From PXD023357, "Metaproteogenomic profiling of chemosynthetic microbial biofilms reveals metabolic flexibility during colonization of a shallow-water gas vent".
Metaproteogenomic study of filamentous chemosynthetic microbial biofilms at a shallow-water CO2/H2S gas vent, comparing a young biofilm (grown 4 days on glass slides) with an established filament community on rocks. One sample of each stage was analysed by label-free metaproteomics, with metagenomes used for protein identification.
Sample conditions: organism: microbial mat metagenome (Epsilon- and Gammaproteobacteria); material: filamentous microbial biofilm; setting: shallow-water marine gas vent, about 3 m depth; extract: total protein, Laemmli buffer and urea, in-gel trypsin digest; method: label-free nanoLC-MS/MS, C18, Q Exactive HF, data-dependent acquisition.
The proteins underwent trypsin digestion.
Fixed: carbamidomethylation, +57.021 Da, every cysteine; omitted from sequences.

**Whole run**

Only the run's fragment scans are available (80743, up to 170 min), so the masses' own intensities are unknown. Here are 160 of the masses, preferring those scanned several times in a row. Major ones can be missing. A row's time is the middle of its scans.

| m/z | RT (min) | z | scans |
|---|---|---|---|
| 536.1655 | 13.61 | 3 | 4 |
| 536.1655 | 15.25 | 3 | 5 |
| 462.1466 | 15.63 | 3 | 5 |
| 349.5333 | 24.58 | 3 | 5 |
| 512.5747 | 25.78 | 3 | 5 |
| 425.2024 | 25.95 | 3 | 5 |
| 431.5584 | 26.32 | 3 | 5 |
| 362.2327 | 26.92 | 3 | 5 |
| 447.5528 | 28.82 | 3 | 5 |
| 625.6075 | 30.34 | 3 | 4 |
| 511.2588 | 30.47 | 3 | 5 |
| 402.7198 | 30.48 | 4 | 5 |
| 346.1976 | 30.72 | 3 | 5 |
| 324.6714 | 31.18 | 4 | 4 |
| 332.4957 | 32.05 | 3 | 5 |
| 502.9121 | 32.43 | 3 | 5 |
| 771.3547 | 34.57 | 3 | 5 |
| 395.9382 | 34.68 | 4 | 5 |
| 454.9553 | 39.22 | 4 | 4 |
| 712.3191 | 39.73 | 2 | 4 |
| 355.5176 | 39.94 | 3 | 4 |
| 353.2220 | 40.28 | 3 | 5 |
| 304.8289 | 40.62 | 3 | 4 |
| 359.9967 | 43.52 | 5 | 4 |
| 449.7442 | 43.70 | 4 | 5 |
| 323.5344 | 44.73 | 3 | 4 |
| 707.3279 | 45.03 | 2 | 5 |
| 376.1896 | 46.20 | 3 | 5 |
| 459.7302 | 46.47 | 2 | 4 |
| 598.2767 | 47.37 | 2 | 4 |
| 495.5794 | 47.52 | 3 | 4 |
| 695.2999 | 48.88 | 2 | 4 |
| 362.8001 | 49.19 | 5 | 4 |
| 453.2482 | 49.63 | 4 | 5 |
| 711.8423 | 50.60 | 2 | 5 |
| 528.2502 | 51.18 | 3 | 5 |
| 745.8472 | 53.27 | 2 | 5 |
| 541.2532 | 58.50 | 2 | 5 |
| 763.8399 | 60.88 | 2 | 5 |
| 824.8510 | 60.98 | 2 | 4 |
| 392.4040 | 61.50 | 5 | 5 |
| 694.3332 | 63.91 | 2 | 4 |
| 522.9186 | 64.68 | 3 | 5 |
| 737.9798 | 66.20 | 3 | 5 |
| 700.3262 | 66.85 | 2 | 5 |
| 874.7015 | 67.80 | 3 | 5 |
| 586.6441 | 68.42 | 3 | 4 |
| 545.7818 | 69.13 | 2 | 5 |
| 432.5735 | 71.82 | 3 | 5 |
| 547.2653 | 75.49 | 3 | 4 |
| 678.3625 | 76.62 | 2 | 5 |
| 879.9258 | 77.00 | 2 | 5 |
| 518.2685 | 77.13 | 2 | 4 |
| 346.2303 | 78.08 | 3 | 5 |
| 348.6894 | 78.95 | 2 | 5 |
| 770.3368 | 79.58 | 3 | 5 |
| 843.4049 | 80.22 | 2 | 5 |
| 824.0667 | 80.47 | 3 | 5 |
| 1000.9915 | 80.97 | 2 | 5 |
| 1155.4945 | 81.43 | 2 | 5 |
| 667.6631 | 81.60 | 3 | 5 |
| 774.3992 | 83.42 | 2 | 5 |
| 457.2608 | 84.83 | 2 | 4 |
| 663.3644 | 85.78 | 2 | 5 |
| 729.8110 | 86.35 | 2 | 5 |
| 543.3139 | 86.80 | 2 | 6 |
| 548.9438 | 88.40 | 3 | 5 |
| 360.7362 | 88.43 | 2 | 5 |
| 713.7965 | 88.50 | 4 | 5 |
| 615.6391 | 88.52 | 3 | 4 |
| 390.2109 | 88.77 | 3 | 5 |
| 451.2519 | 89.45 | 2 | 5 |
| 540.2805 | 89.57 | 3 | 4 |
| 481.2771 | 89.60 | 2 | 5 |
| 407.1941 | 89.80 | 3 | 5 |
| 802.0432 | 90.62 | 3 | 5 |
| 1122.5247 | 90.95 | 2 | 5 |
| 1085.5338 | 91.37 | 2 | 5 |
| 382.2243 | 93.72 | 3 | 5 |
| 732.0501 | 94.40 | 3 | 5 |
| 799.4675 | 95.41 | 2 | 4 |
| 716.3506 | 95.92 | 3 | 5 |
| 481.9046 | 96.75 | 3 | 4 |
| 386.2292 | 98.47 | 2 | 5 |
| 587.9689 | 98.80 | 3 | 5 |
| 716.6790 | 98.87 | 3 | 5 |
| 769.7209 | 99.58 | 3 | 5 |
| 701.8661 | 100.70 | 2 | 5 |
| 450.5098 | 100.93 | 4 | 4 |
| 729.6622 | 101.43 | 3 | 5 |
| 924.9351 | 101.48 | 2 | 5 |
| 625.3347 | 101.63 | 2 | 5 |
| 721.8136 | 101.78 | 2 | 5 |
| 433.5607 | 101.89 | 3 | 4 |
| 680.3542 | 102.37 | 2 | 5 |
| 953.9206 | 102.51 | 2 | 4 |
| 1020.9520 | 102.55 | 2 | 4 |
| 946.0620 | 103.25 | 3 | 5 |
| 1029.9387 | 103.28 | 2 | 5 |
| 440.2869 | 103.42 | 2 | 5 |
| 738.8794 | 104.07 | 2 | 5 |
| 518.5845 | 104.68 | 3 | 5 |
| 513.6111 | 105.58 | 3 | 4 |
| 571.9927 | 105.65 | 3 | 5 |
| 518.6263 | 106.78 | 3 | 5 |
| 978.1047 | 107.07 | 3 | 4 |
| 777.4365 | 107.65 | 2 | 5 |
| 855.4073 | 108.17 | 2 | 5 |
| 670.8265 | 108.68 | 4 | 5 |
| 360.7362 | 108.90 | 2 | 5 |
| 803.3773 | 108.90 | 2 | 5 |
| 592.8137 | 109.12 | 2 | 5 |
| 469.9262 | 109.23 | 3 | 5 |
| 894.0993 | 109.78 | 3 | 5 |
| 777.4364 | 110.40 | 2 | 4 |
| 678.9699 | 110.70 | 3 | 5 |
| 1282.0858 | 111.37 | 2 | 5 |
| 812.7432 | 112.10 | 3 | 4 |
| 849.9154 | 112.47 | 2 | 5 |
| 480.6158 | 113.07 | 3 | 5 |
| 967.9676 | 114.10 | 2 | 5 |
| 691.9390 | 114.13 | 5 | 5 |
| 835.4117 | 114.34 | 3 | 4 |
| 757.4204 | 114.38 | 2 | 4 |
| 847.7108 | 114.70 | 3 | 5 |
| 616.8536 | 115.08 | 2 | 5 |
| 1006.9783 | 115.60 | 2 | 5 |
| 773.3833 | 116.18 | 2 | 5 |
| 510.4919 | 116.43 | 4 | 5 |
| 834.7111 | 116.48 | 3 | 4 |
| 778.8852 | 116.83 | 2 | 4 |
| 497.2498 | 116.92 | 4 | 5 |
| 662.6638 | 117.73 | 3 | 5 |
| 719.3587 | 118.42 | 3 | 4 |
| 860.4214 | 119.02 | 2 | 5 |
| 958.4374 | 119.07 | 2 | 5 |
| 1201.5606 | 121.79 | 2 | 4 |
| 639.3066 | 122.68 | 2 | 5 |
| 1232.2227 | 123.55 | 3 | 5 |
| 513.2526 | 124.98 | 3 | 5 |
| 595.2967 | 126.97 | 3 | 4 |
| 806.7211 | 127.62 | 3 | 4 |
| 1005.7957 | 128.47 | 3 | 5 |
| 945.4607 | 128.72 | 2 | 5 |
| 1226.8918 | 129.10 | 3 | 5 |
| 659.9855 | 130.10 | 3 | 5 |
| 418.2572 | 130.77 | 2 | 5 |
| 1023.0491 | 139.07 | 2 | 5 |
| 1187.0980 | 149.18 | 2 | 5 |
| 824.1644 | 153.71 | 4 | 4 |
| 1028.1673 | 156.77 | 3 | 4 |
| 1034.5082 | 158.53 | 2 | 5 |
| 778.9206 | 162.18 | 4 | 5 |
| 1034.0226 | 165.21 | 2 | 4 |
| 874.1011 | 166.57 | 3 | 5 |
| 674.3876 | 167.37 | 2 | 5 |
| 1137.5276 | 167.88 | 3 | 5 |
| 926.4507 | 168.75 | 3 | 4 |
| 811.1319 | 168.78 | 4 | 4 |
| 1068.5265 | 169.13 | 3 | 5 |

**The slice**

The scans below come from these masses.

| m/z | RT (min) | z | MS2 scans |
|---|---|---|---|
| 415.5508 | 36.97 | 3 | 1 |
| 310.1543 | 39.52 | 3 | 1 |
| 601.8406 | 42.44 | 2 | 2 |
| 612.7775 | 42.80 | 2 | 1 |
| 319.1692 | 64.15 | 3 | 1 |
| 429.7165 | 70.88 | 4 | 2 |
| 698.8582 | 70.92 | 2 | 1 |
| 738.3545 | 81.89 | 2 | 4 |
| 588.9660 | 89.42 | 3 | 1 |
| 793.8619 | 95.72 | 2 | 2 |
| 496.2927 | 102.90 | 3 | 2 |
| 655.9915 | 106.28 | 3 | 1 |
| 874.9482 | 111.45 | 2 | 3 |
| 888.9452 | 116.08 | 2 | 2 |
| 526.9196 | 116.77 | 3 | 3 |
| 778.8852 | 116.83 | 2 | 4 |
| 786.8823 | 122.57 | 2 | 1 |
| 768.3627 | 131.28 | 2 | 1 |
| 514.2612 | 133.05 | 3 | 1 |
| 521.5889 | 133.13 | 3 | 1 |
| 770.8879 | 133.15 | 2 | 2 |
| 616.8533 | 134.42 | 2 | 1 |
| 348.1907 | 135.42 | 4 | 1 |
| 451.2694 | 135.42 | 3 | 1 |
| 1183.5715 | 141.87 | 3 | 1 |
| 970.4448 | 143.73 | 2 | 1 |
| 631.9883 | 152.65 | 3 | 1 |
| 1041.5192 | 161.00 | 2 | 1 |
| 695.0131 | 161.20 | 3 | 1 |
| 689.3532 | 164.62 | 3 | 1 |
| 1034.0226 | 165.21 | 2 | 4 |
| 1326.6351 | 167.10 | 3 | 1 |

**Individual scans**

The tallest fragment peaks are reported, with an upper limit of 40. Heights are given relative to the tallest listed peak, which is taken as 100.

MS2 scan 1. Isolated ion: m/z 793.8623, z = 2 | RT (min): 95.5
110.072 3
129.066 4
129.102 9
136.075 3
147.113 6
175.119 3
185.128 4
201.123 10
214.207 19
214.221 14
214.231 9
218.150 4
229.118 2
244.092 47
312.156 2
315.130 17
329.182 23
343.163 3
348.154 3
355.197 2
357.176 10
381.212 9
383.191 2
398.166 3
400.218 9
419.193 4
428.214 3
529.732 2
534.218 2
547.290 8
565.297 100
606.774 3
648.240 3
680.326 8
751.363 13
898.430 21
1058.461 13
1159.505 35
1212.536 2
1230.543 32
Ions assigned:
565.30  y5
244.09  b3
1159.51  y10
1230.54  y11
329.18  a4
898.43  y8
751.36  y7
1058.46  y9
201.12  y2-NH3
357.18  b4
400.22  a5
381.21  y3
129.10  y1-H2O
547.29  y5-H2O
680.33  y6
147.11  y1
419.19  int(PSYA)
218.15  y2
185.13  int(IA)
129.07  b2
136.08  imm. Y
428.21  b5
606.77  y11-H2O(2+)
348.15  int(PSY)
229.12  int(DI)
1212.54  y11-H2O
529.73  y9(2+)
Peptide: AGDIATCFADPSYAK - 0.99

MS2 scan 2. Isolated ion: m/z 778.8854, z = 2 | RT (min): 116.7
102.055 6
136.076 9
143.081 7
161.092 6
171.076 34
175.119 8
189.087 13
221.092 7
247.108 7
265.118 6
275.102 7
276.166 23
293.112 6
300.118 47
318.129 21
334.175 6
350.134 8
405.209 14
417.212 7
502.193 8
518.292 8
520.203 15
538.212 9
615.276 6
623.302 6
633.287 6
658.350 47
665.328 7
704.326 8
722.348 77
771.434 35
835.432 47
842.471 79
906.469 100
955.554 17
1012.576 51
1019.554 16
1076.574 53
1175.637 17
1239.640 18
Ions assigned:
906.47  y8
842.47  y8-CH4SO
1076.57  y10
1012.58  y10-CH4SO
658.35  y6-CH4SO
300.12  b3-H2O
771.43  y7-CH4SO
171.08  b2-H2O
276.17  y2
318.13  b3
1239.64  y11
955.55  y9-CH4SO
1175.64  y11-CH4SO
1019.55  y9
520.20  b5-H2O
405.21  y3
189.09  b2
136.08  imm. Y
538.21  b5
175.12  y1
704.33  b7-H2O
350.13  int(EYG)
518.29  y4
665.33  y5
221.09  int(YG)
275.10  int(EY-H2O)
334.18  int(YGI)
161.09  a2
265.12  int(EY-CO)
102.06  imm. E
633.29  b6-H2O
293.11  int(EY)
Peptide: STEYGIALGM[+15.9949]IETR - 0.99

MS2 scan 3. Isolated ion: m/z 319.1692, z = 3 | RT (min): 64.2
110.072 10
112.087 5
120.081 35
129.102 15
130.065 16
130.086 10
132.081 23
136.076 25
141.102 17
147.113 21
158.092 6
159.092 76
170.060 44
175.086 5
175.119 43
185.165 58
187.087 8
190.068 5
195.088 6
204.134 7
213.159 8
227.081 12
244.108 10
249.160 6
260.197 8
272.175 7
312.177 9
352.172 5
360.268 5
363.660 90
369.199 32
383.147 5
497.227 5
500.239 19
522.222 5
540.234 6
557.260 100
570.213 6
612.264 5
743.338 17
Ions assigned:
557.26  y5
363.66  y6-NH3(2+)
159.09  imm. W
185.17  a2
175.12  y1
369.20  y3
500.24  y4
743.34  y6
244.11  int(WG)
110.07  imm. H
312.18  y2
213.16  b2
195.09  int(GH)
158.09  y1-NH3
540.23  y5-NH3
112.09  imm. R-NH3
352.17  y3-NH3
383.15  int(GMGH)
Peptide: VIWGMGHR - 0.99

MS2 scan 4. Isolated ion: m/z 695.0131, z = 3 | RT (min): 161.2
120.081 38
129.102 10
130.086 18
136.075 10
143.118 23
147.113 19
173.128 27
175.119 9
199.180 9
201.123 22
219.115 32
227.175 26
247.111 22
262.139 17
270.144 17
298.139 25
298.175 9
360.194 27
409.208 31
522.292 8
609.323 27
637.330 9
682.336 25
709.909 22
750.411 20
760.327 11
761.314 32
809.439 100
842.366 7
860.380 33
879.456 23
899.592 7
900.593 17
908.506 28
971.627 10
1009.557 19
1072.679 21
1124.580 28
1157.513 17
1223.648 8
Ions assigned:
809.44  y7
120.08  imm. F
860.38  b9
761.31  b8
219.12  a2
409.21  y3
908.51  y8
1124.58  y10
360.19  b3
173.13  int(TV-CO)
609.32  y5
201.12  int(TV)
247.11  b2
147.11  y1
1009.56  y9
130.09  y1-NH3
262.14  y2
1157.51  b12-H2O
129.10  y1-H2O
1223.65  y11
522.29  y4
842.37  b9-H2O
Peptide: M[+15.9949]VIDGGN[+0.9840]GVVDTVISSIFDK - 0.90

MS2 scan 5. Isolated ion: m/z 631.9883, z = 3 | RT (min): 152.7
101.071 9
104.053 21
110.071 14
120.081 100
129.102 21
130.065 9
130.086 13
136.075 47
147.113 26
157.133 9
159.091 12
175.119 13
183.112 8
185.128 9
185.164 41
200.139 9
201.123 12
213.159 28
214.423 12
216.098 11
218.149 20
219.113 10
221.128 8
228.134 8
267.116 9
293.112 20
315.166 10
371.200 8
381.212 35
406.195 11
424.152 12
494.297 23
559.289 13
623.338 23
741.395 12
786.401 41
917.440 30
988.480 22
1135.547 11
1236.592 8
Ions assigned:
120.08  imm. F
136.08  imm. Y
185.16  a2
786.40  y6
381.21  y3
917.44  y7
213.16  b2
147.11  y1
623.34  y5
494.30  y4
988.48  y8
129.10  y1-H2O
104.05  imm. M
218.15  y2
293.11  int(YE)
559.29  b5
130.09  y1-NH3
741.40  b7-H2O
424.15  int(MYE)
201.12  y2-NH3
1135.55  y9
216.10  int(SQ)
406.20  int(YEI)
315.17  int(SQV)
219.11  int(FA)
101.07  imm. Q
200.14  y2-H2O
228.13  int(QV)
1236.59  y10
Peptide: VLMSQVTFAMYEIYAK - 0.99

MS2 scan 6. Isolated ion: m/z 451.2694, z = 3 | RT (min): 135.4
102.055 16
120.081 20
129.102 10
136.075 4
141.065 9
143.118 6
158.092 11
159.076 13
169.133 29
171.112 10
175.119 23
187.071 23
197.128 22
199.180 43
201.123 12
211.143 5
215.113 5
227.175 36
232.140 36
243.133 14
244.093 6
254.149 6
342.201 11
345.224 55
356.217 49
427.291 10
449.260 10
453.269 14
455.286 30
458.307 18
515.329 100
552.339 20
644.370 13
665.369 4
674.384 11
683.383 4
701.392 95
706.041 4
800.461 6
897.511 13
Ions assigned:
515.33  y5
701.39  y7
345.22  y3
356.22  b3
199.18  a2
232.14  y2
227.18  b2
455.29  b4
169.13  int(VP-CO)
175.12  y1
187.07  int(GE)
197.13  int(VP)
552.34  b5
458.31  y4
102.06  imm. E
243.13  int(LE)
159.08  int(GE-CO)
897.51  y9
644.37  y6
158.09  y1-NH3
342.20  int(LEV)
171.11  int(GL)
427.29  a4
449.26  y9(2+)
244.09  int(GEG)
800.46  y8
143.12  int(GL-CO)
254.15  int(PVG)
215.11  y2-NH3
683.38  y7-H2O
Peptide: ILEVPVGEGLLGR - 0.99

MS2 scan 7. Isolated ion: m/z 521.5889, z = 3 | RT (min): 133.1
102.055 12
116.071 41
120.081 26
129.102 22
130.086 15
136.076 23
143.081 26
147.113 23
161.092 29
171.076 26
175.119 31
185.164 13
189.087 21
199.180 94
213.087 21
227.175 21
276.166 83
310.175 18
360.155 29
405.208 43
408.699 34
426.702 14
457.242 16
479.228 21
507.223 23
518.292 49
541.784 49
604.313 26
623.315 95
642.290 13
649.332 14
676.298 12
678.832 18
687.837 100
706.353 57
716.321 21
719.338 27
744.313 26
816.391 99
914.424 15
Ions assigned: nothing assigned
Peptide: no peptide assigned

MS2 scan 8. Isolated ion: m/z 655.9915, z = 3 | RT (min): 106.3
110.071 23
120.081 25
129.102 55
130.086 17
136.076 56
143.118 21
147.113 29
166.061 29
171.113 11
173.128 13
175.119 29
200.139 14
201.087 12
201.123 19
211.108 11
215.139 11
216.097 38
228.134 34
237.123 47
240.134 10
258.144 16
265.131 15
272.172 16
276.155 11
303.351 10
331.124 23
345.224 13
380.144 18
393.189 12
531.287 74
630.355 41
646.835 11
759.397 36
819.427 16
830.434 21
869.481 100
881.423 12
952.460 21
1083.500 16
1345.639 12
Ions assigned:
531.29  y5
136.08  imm. Y
237.12  a2
630.36  y6
759.40  y7
175.12  y1
830.43  y8
380.14  b3
345.22  y3
1345.64  y13
Peptide: TYDLKPEMSAAEVGEAVR - 0.90

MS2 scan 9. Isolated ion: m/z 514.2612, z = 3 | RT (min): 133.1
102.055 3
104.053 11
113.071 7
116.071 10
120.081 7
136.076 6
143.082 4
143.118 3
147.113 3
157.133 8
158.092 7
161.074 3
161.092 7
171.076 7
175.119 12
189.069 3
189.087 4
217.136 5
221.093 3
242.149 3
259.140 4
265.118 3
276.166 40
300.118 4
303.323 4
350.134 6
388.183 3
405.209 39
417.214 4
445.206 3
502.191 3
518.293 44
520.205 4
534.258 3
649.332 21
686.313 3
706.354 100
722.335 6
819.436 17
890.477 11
Compared with scan 2, this peptide measures about 15.99 Da lighter. Shared peaks include scan 2's b2, y1, y2, y3 and y4. Shifted by that mass: that scan's y5 to 649.33, y8 to 890.48.
Ions assigned:
706.35  y6
518.29  y4
276.17  y2
405.21  y3
649.33  y5
819.44  y7
175.12  y1
890.48  y8
104.05  imm. M
161.09  a2
171.08  b2-H2O
158.09  y1-NH3
136.08  imm. Y
350.13  int(EYG)
722.34  b7
300.12  b3-H2O
520.21  b5-H2O
259.14  y2-NH3
189.09  b2
102.06  imm. E
189.07  int(GM)
242.15  int(GIA)
221.09  int(YG)
388.18  y3-NH3
161.07  int(GM-CO)
Peptide: STEYGIALGMIETR - 0.99

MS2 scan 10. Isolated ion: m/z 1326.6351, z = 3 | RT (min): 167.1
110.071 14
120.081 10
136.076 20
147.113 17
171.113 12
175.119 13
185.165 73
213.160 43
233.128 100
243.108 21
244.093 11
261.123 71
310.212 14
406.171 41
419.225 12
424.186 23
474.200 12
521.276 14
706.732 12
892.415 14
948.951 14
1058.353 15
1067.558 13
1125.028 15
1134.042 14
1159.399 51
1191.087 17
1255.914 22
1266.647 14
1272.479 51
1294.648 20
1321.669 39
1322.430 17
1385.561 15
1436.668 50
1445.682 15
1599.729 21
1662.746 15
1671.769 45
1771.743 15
Ions assigned: nothing assigned
Peptide: no reliable match

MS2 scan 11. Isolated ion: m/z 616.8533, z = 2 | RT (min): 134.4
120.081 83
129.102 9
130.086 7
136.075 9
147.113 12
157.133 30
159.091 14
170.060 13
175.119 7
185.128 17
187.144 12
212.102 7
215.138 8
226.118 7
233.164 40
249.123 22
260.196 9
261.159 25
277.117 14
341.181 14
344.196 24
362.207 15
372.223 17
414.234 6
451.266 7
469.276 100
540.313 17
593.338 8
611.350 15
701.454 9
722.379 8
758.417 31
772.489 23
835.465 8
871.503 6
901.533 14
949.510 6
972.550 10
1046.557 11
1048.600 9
Ions assigned:
469.28  y4
120.08  imm. F
233.16  a2
758.42  y7
261.16  b2
344.20  b3-H2O
249.12  int(FT)
372.22  y3
540.31  y5
362.21  b3
611.35  y6
147.11  y1
187.14  int(TL-CO)
972.55  y9
129.10  y1-H2O
215.14  int(TL)
226.12  int(PQ)
451.27  y4-H2O
130.09  y1-NH3
871.50  y8
Peptide: LFTLFAAPPQK - 0.99

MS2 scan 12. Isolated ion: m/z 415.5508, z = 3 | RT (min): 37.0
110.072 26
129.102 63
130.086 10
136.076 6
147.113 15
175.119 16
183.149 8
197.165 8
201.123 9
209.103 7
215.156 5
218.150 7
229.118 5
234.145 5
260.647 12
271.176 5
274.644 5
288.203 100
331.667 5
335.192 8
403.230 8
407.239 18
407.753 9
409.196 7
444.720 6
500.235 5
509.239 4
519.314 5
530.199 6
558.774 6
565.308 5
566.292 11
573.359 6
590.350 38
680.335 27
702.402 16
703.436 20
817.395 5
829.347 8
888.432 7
Ions assigned:
288.20  y2
680.34  y5
110.07  imm. H
175.12  y1
566.29  y4
201.12  int(VE-CO)
403.23  y3
209.10  int(AH)
409.20  y6(2+)
888.43  y7
136.08  imm. Y
530.20  int(HNYD)
444.72  y7(2+)
558.77  y9(2+)
229.12  int(VE)
274.64  b5-NH3(2+)
565.31  b5
331.67  b6-NH3(2+)
271.18  y2-NH3
500.24  y8-H2O(2+)
817.40  y6
509.24  y8(2+)
Peptide: KVEAHNYDIR - 0.99

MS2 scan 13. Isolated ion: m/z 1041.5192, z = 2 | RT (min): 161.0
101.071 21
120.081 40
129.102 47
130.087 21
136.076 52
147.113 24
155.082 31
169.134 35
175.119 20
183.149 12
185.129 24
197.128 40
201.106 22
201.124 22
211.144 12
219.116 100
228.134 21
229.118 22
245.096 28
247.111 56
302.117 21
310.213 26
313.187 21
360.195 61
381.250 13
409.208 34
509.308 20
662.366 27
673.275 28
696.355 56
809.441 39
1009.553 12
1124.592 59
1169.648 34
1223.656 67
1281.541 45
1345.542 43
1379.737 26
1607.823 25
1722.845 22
Relative to scan 4, this peptide measures about 0.99 Da lighter. Shared peaks include that scan's b2, b3, y1, y3, y7, y9, y10 and y11.
Ions assigned:
219.12  a2
1223.66  y11
360.20  b3
1124.59  y10
247.11  b2
696.36  y6
129.10  y1-H2O
120.08  imm. F
809.44  y7
409.21  y3
1379.74  y13
1607.82  y16
147.11  y1
201.12  int(TV)
229.12  int(ID)
1722.85  y17
130.09  y1-NH3
1009.55  y9
Peptide: M[+15.9949]VIDGGNGVVDTVISSIFDK - 0.90

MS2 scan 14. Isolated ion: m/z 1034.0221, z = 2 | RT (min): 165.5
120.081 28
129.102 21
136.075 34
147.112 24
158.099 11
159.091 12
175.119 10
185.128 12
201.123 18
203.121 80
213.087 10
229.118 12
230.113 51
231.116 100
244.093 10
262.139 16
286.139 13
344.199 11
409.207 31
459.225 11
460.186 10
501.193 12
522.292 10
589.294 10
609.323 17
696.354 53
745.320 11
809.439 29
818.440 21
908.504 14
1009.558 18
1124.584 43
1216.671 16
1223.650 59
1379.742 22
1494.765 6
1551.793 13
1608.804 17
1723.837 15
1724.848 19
Relative to scan 4, this peptide measures about 15.99 Da lighter. Recurring here: scan 4's y3, y4, y5, y7, y8, y9, y10 and y11. Shifted by that mass: that scan's b2 to 231.12, b3 to 344.20, b8 to 745.32.
Ions assigned:
231.12  b2
203.12  a2
1223.65  y11
696.35  y6
1124.58  y10
409.21  y3
809.44  y7
120.08  imm. F
147.11  y1
1379.74  y13
129.10  y1-H2O
1724.85  y17 isotope
201.12  int(TV)
1009.56  y9
609.32  y5
1608.80  y16
262.14  y2
1723.84  y17
908.50  y8
1551.79  y15
286.14  int(IDG)
229.12  int(ID)
344.20  b3
459.23  b4
745.32  b8
522.29  y4
1494.77  y14
Peptide: MVIDGGN[+0.9840]GVVDTVISSIFDK - 0.99

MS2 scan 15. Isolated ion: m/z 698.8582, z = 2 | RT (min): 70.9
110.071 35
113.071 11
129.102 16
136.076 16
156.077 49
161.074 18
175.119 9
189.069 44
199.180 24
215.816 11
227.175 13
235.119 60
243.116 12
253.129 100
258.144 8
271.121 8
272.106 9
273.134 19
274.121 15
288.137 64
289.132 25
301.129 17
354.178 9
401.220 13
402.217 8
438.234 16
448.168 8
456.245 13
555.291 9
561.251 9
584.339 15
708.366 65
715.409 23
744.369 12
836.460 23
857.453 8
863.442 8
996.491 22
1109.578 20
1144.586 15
Ions assigned:
253.13  y2
708.37  y7
288.14  b3
235.12  y2-H2O
156.08  y1
189.07  b2
110.07  imm. H
289.13  int(CK)
836.46  y8
996.49  y9
1109.58  y10
161.07  a2
1144.59  b11
274.12  int(LC)
456.25  int(PGSIT)
401.22  b4
555.29  y10(2+)
561.25  b5
354.18  y3
258.14  int(GSI)
402.22  int(LCK)
Peptide: GMVLCKPGSITPH - 0.99

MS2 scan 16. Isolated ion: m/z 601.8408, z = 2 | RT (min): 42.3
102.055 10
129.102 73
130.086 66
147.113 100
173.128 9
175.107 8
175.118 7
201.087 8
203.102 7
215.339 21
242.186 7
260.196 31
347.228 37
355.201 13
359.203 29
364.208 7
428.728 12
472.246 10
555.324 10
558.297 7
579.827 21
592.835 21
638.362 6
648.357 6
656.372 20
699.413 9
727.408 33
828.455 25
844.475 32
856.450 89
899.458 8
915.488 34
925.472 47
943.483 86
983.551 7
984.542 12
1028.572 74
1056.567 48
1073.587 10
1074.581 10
Ions assigned: nothing assigned
Peptide: unidentified

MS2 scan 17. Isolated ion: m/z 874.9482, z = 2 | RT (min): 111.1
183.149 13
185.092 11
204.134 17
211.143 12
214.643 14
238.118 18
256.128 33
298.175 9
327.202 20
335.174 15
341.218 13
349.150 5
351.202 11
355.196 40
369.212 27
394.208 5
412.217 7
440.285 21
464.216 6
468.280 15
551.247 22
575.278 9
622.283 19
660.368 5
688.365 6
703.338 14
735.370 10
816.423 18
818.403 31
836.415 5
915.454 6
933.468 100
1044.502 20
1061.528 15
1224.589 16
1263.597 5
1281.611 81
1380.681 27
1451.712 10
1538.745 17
Ions assigned:
933.47  y9
1281.61  y12
355.20  int(PSAV)
256.13  int(PSA)
818.40  y16(2+)
1380.68  y13
369.21  b4
551.25  y5
440.29  a5
1044.50  y10-NH3
622.28  y6
238.12  int(PSA-H2O)
816.42  b8
204.13  y2
1538.75  y15
1224.59  y11
468.28  b5
335.17  y3
1061.53  y10
341.22  a4
183.15  a2
211.14  b2
351.20  b4-H2O
185.09  int(PS)
1451.71  y14
735.37  y7
575.28  int(PSAVGY)
298.18  b3
412.22  int(PSAVG)
464.22  y4
915.45  y9-H2O
688.37  b7
349.15  int(GYQ)
836.42  y8
660.37  a7
1263.60  y12-H2O
Peptide: IPSAVGYQPTLASEMGK - 0.99

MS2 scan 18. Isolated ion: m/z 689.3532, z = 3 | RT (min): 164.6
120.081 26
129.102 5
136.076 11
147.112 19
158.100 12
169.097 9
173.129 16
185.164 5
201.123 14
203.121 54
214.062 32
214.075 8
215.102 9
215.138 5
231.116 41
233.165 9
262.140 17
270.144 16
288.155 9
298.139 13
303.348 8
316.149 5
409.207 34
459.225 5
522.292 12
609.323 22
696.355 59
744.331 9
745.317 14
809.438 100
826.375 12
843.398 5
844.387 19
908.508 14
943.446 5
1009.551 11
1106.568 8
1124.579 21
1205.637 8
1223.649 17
Against scan 14, this peptide measures about 0.99 Da lighter. Shared peaks include scan 14's y4, y5, y6, y7, y8, y9, y10 and y11. Shifted by that mass: scan 14's b8 to 744.33.
Ions assigned:
809.44  y7
696.36  y6
203.12  a2
231.12  b2
409.21  y3
120.08  imm. F
609.32  y5
1124.58  y10
147.11  y1
1223.65  y11
262.14  y2
173.13  int(TV-CO)
270.14  int(ISS-H2O)
908.51  y8
201.12  int(TV)
298.14  int(VDT-H2O)
522.29  y4
826.38  b9-NH3
1009.55  y9
744.33  b8
288.16  int(ISS)
215.10  int(VD)
1205.64  y11-H2O
1106.57  y10-H2O
129.10  y1-H2O
316.15  int(VDT)
843.40  b9
459.23  b4
Peptide: MVIDGGNGVVDTVISSIFDK - 0.99

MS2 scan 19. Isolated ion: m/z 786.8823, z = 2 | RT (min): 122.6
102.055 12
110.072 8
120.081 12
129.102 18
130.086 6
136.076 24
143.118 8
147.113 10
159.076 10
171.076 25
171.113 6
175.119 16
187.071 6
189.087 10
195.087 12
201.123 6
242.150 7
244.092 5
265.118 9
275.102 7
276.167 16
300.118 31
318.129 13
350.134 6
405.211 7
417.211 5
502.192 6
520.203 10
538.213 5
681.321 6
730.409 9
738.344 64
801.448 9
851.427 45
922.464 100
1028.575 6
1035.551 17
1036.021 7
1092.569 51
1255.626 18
Against scan 9, the neutral mass is about 31.99 Da heavier. Shared peaks include that scan's b2, y1, y2 and y3. Moved by the same mass: scan 9's y5 to 681.32, y6 to 738.34, y7 to 851.43, y8 to 922.46.
Ions assigned:
922.46  y8
738.34  y6
1092.57  y10
851.43  y7
300.12  b3-H2O
171.08  b2-H2O
136.08  imm. Y
1255.63  y11
1035.55  y9
175.12  y1
276.17  y2
318.13  b3
102.06  imm. E
189.09  b2
520.20  b5-H2O
143.12  int(GI-CO)
242.15  int(GIA)
405.21  y3
171.11  int(GI)
350.13  int(EYG)
681.32  y5
538.21  b5
417.21  y7-H2O(2+)
Peptide: STEYGIALGM[+31.9898]IETR - 0.85

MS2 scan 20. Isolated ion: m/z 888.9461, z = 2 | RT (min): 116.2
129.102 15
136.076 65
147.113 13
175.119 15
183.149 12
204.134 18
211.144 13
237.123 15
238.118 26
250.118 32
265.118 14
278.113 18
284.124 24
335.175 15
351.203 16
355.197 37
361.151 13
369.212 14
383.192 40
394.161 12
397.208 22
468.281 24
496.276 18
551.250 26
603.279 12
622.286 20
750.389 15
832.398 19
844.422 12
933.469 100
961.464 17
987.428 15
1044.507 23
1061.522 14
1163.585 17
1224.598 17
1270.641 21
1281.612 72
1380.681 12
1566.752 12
Against scan 17, this peptide measures about 28.00 Da heavier. The peaks in common include that scan's y3, y5, y6, y9, y10, y11, y12 and y13. Moved by the same mass, divided by the ion's charge: scan 17's b4 to 397.21, b5 to 496.28, b8 to 844.42, y15 to 1566.75, y16(2+) to 832.40.
Ions assigned:
933.47  y9
1281.61  y12
136.08  imm. Y
383.19  int(PS[+27.9949]AV)
551.25  y5
284.12  int(PS[+27.9949]A)
468.28  a5
1044.51  y10-NH3
397.21  b4
622.29  y6
832.40  y16(2+)
496.28  b5
204.13  y2
1224.60  y11
129.10  y1-H2O
335.18  y3
1061.52  y10
369.21  a4
147.11  y1
211.14  b2
844.42  b8
1380.68  y13
1566.75  y15
603.28  int(PS[+27.9949]AVGY)
183.15  a2
Peptide: IPS[+27.9949]AVGYQPTLASEMGK - 0.85

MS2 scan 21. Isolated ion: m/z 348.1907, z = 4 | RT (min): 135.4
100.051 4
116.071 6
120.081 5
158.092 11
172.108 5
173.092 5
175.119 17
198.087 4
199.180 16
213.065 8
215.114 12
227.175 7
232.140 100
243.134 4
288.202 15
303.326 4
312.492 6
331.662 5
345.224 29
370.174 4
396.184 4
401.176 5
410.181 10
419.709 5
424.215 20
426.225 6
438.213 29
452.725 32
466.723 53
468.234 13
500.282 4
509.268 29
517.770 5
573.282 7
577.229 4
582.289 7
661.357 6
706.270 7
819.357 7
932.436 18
Relative to scan 6, the neutral mass is about 37.95 Da heavier. Recurring here: scan 6's b2, y1, y2 and y3. Moved by the same mass, divided by the ion's charge: scan 6's y9(2+) to 468.23.
Ions assigned:
232.14  y2
345.22  y3
932.44  b9
175.12  y1
199.18  a2
468.23  y9(2+)
215.11  y2-NH3
158.09  y1-NH3
582.29  y11(2+)
227.18  b2
573.28  y11-H2O(2+)
419.71  y8(2+)
517.77  y10(2+)
370.17  y7(2+)
243.13  int(LE)
Peptide: ILEVPVGEGLLGR plus a calcium ion in place of two protons (+37.947 Da), site not determined - 0.90

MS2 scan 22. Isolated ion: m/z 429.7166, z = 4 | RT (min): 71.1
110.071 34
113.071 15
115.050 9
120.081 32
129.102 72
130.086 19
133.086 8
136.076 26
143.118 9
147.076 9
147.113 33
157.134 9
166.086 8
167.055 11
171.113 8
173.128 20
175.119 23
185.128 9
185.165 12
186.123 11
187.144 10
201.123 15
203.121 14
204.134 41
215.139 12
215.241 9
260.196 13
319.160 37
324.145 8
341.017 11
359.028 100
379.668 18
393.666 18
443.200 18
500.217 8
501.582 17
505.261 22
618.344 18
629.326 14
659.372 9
Ions assigned:
129.10  y1-H2O
204.13  y2
319.16  y3
110.07  imm. H
147.11  y1
505.26  y5
130.09  y1-NH3
618.34  y6
501.58  y13(3+)
186.12  a3
115.05  b2
500.22  b9(2+)
Peptide: GGVGMHHWHVISVN[+0.9840]GK - 0.99

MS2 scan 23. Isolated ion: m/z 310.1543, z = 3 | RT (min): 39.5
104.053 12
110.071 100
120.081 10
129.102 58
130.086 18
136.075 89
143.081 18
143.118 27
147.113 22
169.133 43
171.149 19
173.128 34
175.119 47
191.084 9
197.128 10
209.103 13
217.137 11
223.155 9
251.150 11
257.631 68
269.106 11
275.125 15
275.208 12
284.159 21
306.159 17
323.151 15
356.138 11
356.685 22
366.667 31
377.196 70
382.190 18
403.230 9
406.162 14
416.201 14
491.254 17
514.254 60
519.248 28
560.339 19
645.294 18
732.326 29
Ions assigned:
110.07  imm. H
377.20  y3
257.63  y4(2+)
514.25  y4
175.12  y1
169.13  a2
366.67  y6(2+)
732.33  y6
284.16  b3
645.29  y5
306.16  y2
323.15  y5(2+)
416.20  y7(2+)
209.10  int(HA)
104.05  imm. M
269.11  int(MH)
356.14  int(SMH)
197.13  b2
Peptide: PVSMHAMR - 0.99

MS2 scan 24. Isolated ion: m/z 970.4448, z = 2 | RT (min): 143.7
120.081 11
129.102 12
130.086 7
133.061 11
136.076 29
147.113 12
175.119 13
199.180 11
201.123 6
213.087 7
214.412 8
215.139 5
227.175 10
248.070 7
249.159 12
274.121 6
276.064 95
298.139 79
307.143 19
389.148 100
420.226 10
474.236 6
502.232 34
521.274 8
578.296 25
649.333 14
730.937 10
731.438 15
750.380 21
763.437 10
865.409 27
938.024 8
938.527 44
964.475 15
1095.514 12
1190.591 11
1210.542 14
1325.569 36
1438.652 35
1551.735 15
Ions assigned: nothing assigned
Peptide: no reliable match

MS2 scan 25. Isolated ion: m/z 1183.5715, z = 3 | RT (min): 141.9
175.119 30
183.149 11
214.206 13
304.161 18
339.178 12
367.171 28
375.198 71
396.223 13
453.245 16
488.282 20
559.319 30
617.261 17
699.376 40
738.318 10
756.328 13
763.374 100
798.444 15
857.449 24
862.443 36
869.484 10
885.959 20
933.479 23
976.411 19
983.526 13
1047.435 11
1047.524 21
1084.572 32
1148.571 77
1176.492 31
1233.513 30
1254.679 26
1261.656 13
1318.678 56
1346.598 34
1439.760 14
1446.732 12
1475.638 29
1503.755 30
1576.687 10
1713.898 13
Ions assigned: nothing assigned
Peptide: unidentified

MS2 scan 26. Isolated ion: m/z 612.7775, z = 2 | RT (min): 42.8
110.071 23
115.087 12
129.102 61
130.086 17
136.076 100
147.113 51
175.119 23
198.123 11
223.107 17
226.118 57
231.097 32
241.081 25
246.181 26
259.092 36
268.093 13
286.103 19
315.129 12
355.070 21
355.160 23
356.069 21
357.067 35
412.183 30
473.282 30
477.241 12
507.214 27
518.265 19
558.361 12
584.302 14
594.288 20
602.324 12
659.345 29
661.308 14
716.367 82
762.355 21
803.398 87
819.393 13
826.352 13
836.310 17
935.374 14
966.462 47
Ions assigned:
136.08  imm. Y
803.40  y8
716.37  y7
966.46  y9
259.09  b2
231.10  a2
473.28  y4
659.35  y6
241.08  b2-H2O
175.12  y1
315.13  int(EGQ)
602.32  y5
Peptide: EEYSGGEGQLR - 0.99

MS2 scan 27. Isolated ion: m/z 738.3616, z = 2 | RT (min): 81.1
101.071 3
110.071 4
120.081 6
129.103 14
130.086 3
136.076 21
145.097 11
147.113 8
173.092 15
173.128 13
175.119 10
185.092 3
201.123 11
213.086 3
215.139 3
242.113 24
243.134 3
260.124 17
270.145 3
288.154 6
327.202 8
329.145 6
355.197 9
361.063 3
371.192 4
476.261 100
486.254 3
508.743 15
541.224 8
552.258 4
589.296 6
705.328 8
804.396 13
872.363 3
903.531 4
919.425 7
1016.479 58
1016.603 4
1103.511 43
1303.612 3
Ions assigned:
476.26  y4
1016.48  y9
1103.51  y10
242.11  b3-H2O
260.12  b3
173.09  b2
508.74  y9(2+)
804.40  y7
173.13  int(SI-CO)
145.10  a2
201.12  int(SI)
175.12  y1
355.20  b4-H2O
541.22  int(PDVND)
705.33  y6
919.43  y8
329.15  int(DVN)
120.08  imm. F
288.15  int(SIS)
552.26  y10(2+)
213.09  int(PD)
270.15  int(SIS-H2O)
185.09  int(SP)
Peptide: TASISPDVNDPGFR - 0.99

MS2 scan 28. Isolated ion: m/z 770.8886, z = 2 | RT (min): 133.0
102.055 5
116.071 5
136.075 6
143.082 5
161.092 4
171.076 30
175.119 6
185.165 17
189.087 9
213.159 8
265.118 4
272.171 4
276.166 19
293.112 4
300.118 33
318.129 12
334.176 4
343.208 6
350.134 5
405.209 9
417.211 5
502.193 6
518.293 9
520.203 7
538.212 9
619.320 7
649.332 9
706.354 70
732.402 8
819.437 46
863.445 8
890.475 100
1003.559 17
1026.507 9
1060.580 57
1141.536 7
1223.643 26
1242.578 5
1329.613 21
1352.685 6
The same neutral mass as scan 9, in a different charge state and at about the same time. The peaks in common include that scan's y1, y2, y3, y4, y5, y6, y7 and y8.
Ions assigned:
890.48  y8
706.35  y6
1060.58  y10
819.44  y7
300.12  b3-H2O
171.08  b2-H2O
1223.64  y11
276.17  y2
1003.56  y9
318.13  b3
649.33  y5
189.09  b2
518.29  y4
405.21  y3
538.21  b5
520.20  b5-H2O
175.12  y1
136.08  imm. Y
1352.69  y12
350.13  int(EYG)
102.06  imm. E
293.11  int(EY)
161.09  a2
265.12  int(EY-CO)
334.18  int(YGI)
Peptide: STEYGIALGMIETR - 0.99

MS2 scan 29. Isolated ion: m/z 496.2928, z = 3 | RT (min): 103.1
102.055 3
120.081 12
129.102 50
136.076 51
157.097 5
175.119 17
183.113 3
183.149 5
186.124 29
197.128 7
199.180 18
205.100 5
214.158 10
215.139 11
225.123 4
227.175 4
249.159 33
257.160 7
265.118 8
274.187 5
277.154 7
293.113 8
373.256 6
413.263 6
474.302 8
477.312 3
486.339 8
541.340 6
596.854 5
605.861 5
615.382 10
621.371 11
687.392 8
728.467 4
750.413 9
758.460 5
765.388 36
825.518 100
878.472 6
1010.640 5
Ions assigned:
825.52  y7
136.08  imm. Y
249.16  a2
186.12  int(GK)
175.12  y1
615.38  y5
265.12  int(YE-CO)
486.34  y4
293.11  int(YE)
687.39  y12(2+)
277.15  b2
257.16  y2-NH3
373.26  y3
413.26  y7(2+)
541.34  y10(2+)
596.85  y11-H2O(2+)
605.86  y11(2+)
274.19  y2
1010.64  y9
728.47  y6
102.06  imm. E
477.31  y8(2+)
Peptide: IYEAGKPIELVVR - 0.99

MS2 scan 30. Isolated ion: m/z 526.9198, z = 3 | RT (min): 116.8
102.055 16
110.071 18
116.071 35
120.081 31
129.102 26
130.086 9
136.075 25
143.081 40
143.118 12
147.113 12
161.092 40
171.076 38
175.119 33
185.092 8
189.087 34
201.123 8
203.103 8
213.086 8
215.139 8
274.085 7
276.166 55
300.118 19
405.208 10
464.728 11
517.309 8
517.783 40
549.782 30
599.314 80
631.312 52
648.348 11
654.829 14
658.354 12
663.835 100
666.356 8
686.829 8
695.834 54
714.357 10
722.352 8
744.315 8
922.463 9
Ions assigned: nothing assigned
Peptide: not identified

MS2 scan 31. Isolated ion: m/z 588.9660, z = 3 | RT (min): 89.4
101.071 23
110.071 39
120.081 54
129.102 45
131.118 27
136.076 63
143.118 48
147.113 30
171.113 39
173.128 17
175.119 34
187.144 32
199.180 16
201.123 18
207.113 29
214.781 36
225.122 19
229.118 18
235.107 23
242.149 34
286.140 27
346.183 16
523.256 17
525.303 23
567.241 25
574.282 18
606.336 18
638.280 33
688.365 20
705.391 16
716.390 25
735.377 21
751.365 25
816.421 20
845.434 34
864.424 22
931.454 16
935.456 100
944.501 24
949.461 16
Compared with scan 17, the neutral mass is about 15.99 Da heavier. The peaks in common include scan 17's b7 and b8. Shifted by that mass: that scan's y5 to 567.24, y6 to 638.28, y7 to 751.37, y9 to 949.46.
Ions assigned:
136.08  imm. Y
129.10  y1-H2O
638.28  y6
147.11  y1
567.24  y5
751.37  y7
101.07  imm. Q
525.30  b6
816.42  b8
688.37  b7
574.28  y6-CH4SO
949.46  y9
931.45  y9-H2O
Peptide: IPSAVGYQPTLASEM[+15.9949]GK - 0.90

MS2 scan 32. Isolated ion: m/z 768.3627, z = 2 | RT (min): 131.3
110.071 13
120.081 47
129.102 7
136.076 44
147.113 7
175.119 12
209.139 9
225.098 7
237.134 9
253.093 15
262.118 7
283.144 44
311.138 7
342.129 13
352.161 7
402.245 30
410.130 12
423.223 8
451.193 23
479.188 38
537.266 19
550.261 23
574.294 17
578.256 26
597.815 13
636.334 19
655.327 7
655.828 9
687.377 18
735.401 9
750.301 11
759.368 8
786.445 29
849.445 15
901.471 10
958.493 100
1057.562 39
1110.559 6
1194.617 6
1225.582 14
Ions assigned: nothing assigned
Peptide: unknown

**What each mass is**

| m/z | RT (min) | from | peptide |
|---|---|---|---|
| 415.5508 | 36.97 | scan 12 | KVEAHNYDIR |
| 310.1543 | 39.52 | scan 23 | PVSMHAMR |
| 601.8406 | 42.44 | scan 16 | unknown |
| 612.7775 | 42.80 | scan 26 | EEYSGGEGQLR |
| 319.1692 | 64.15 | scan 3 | VIWGMGHR |
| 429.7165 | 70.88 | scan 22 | GGVGMHHWHVISVN[+0.9840]GK |
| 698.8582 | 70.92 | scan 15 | GMVLCKPGSITPH |
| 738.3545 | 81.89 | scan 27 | TASISPDVNDPGFR |
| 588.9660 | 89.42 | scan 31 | IPSAVGYQPTLASEM[+15.9949]GK |
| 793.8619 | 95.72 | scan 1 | AGDIATCFADPSYAK |
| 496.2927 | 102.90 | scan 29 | IYEAGKPIELVVR |
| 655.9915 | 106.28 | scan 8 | TYDLKPEMSAAEVGEAVR |
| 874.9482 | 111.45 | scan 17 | IPSAVGYQPTLASEMGK |
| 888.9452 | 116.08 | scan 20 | IPS[+27.9949]AVGYQPTLASEMGK |
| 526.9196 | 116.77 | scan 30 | unknown |
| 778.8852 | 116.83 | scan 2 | STEYGIALGM[+15.9949]IETR |
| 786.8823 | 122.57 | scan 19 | STEYGIALGM[+31.9898]IETR |
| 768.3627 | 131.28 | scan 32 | unknown |
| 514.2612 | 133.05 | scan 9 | STEYGIALGMIETR |
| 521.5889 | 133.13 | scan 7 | unknown |
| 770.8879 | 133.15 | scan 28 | STEYGIALGMIETR |
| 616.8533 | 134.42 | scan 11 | LFTLFAAPPQK |
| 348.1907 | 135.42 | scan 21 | ILEVPVGEGLLGR and a calcium ion in place of two protons (+37.947 Da), position not fixed by the fragments |
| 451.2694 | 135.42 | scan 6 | ILEVPVGEGLLGR |
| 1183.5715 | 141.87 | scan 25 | unknown |
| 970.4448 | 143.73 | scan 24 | unknown |
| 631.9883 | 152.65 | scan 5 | VLMSQVTFAMYEIYAK |
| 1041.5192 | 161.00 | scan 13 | M[+15.9949]VIDGGNGVVDTVISSIFDK |
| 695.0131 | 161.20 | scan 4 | M[+15.9949]VIDGGN[+0.9840]GVVDTVISSIFDK |
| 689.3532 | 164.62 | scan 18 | MVIDGGNGVVDTVISSIFDK |
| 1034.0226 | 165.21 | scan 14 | MVIDGGN[+0.9840]GVVDTVISSIFDK |
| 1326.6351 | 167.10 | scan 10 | unknown |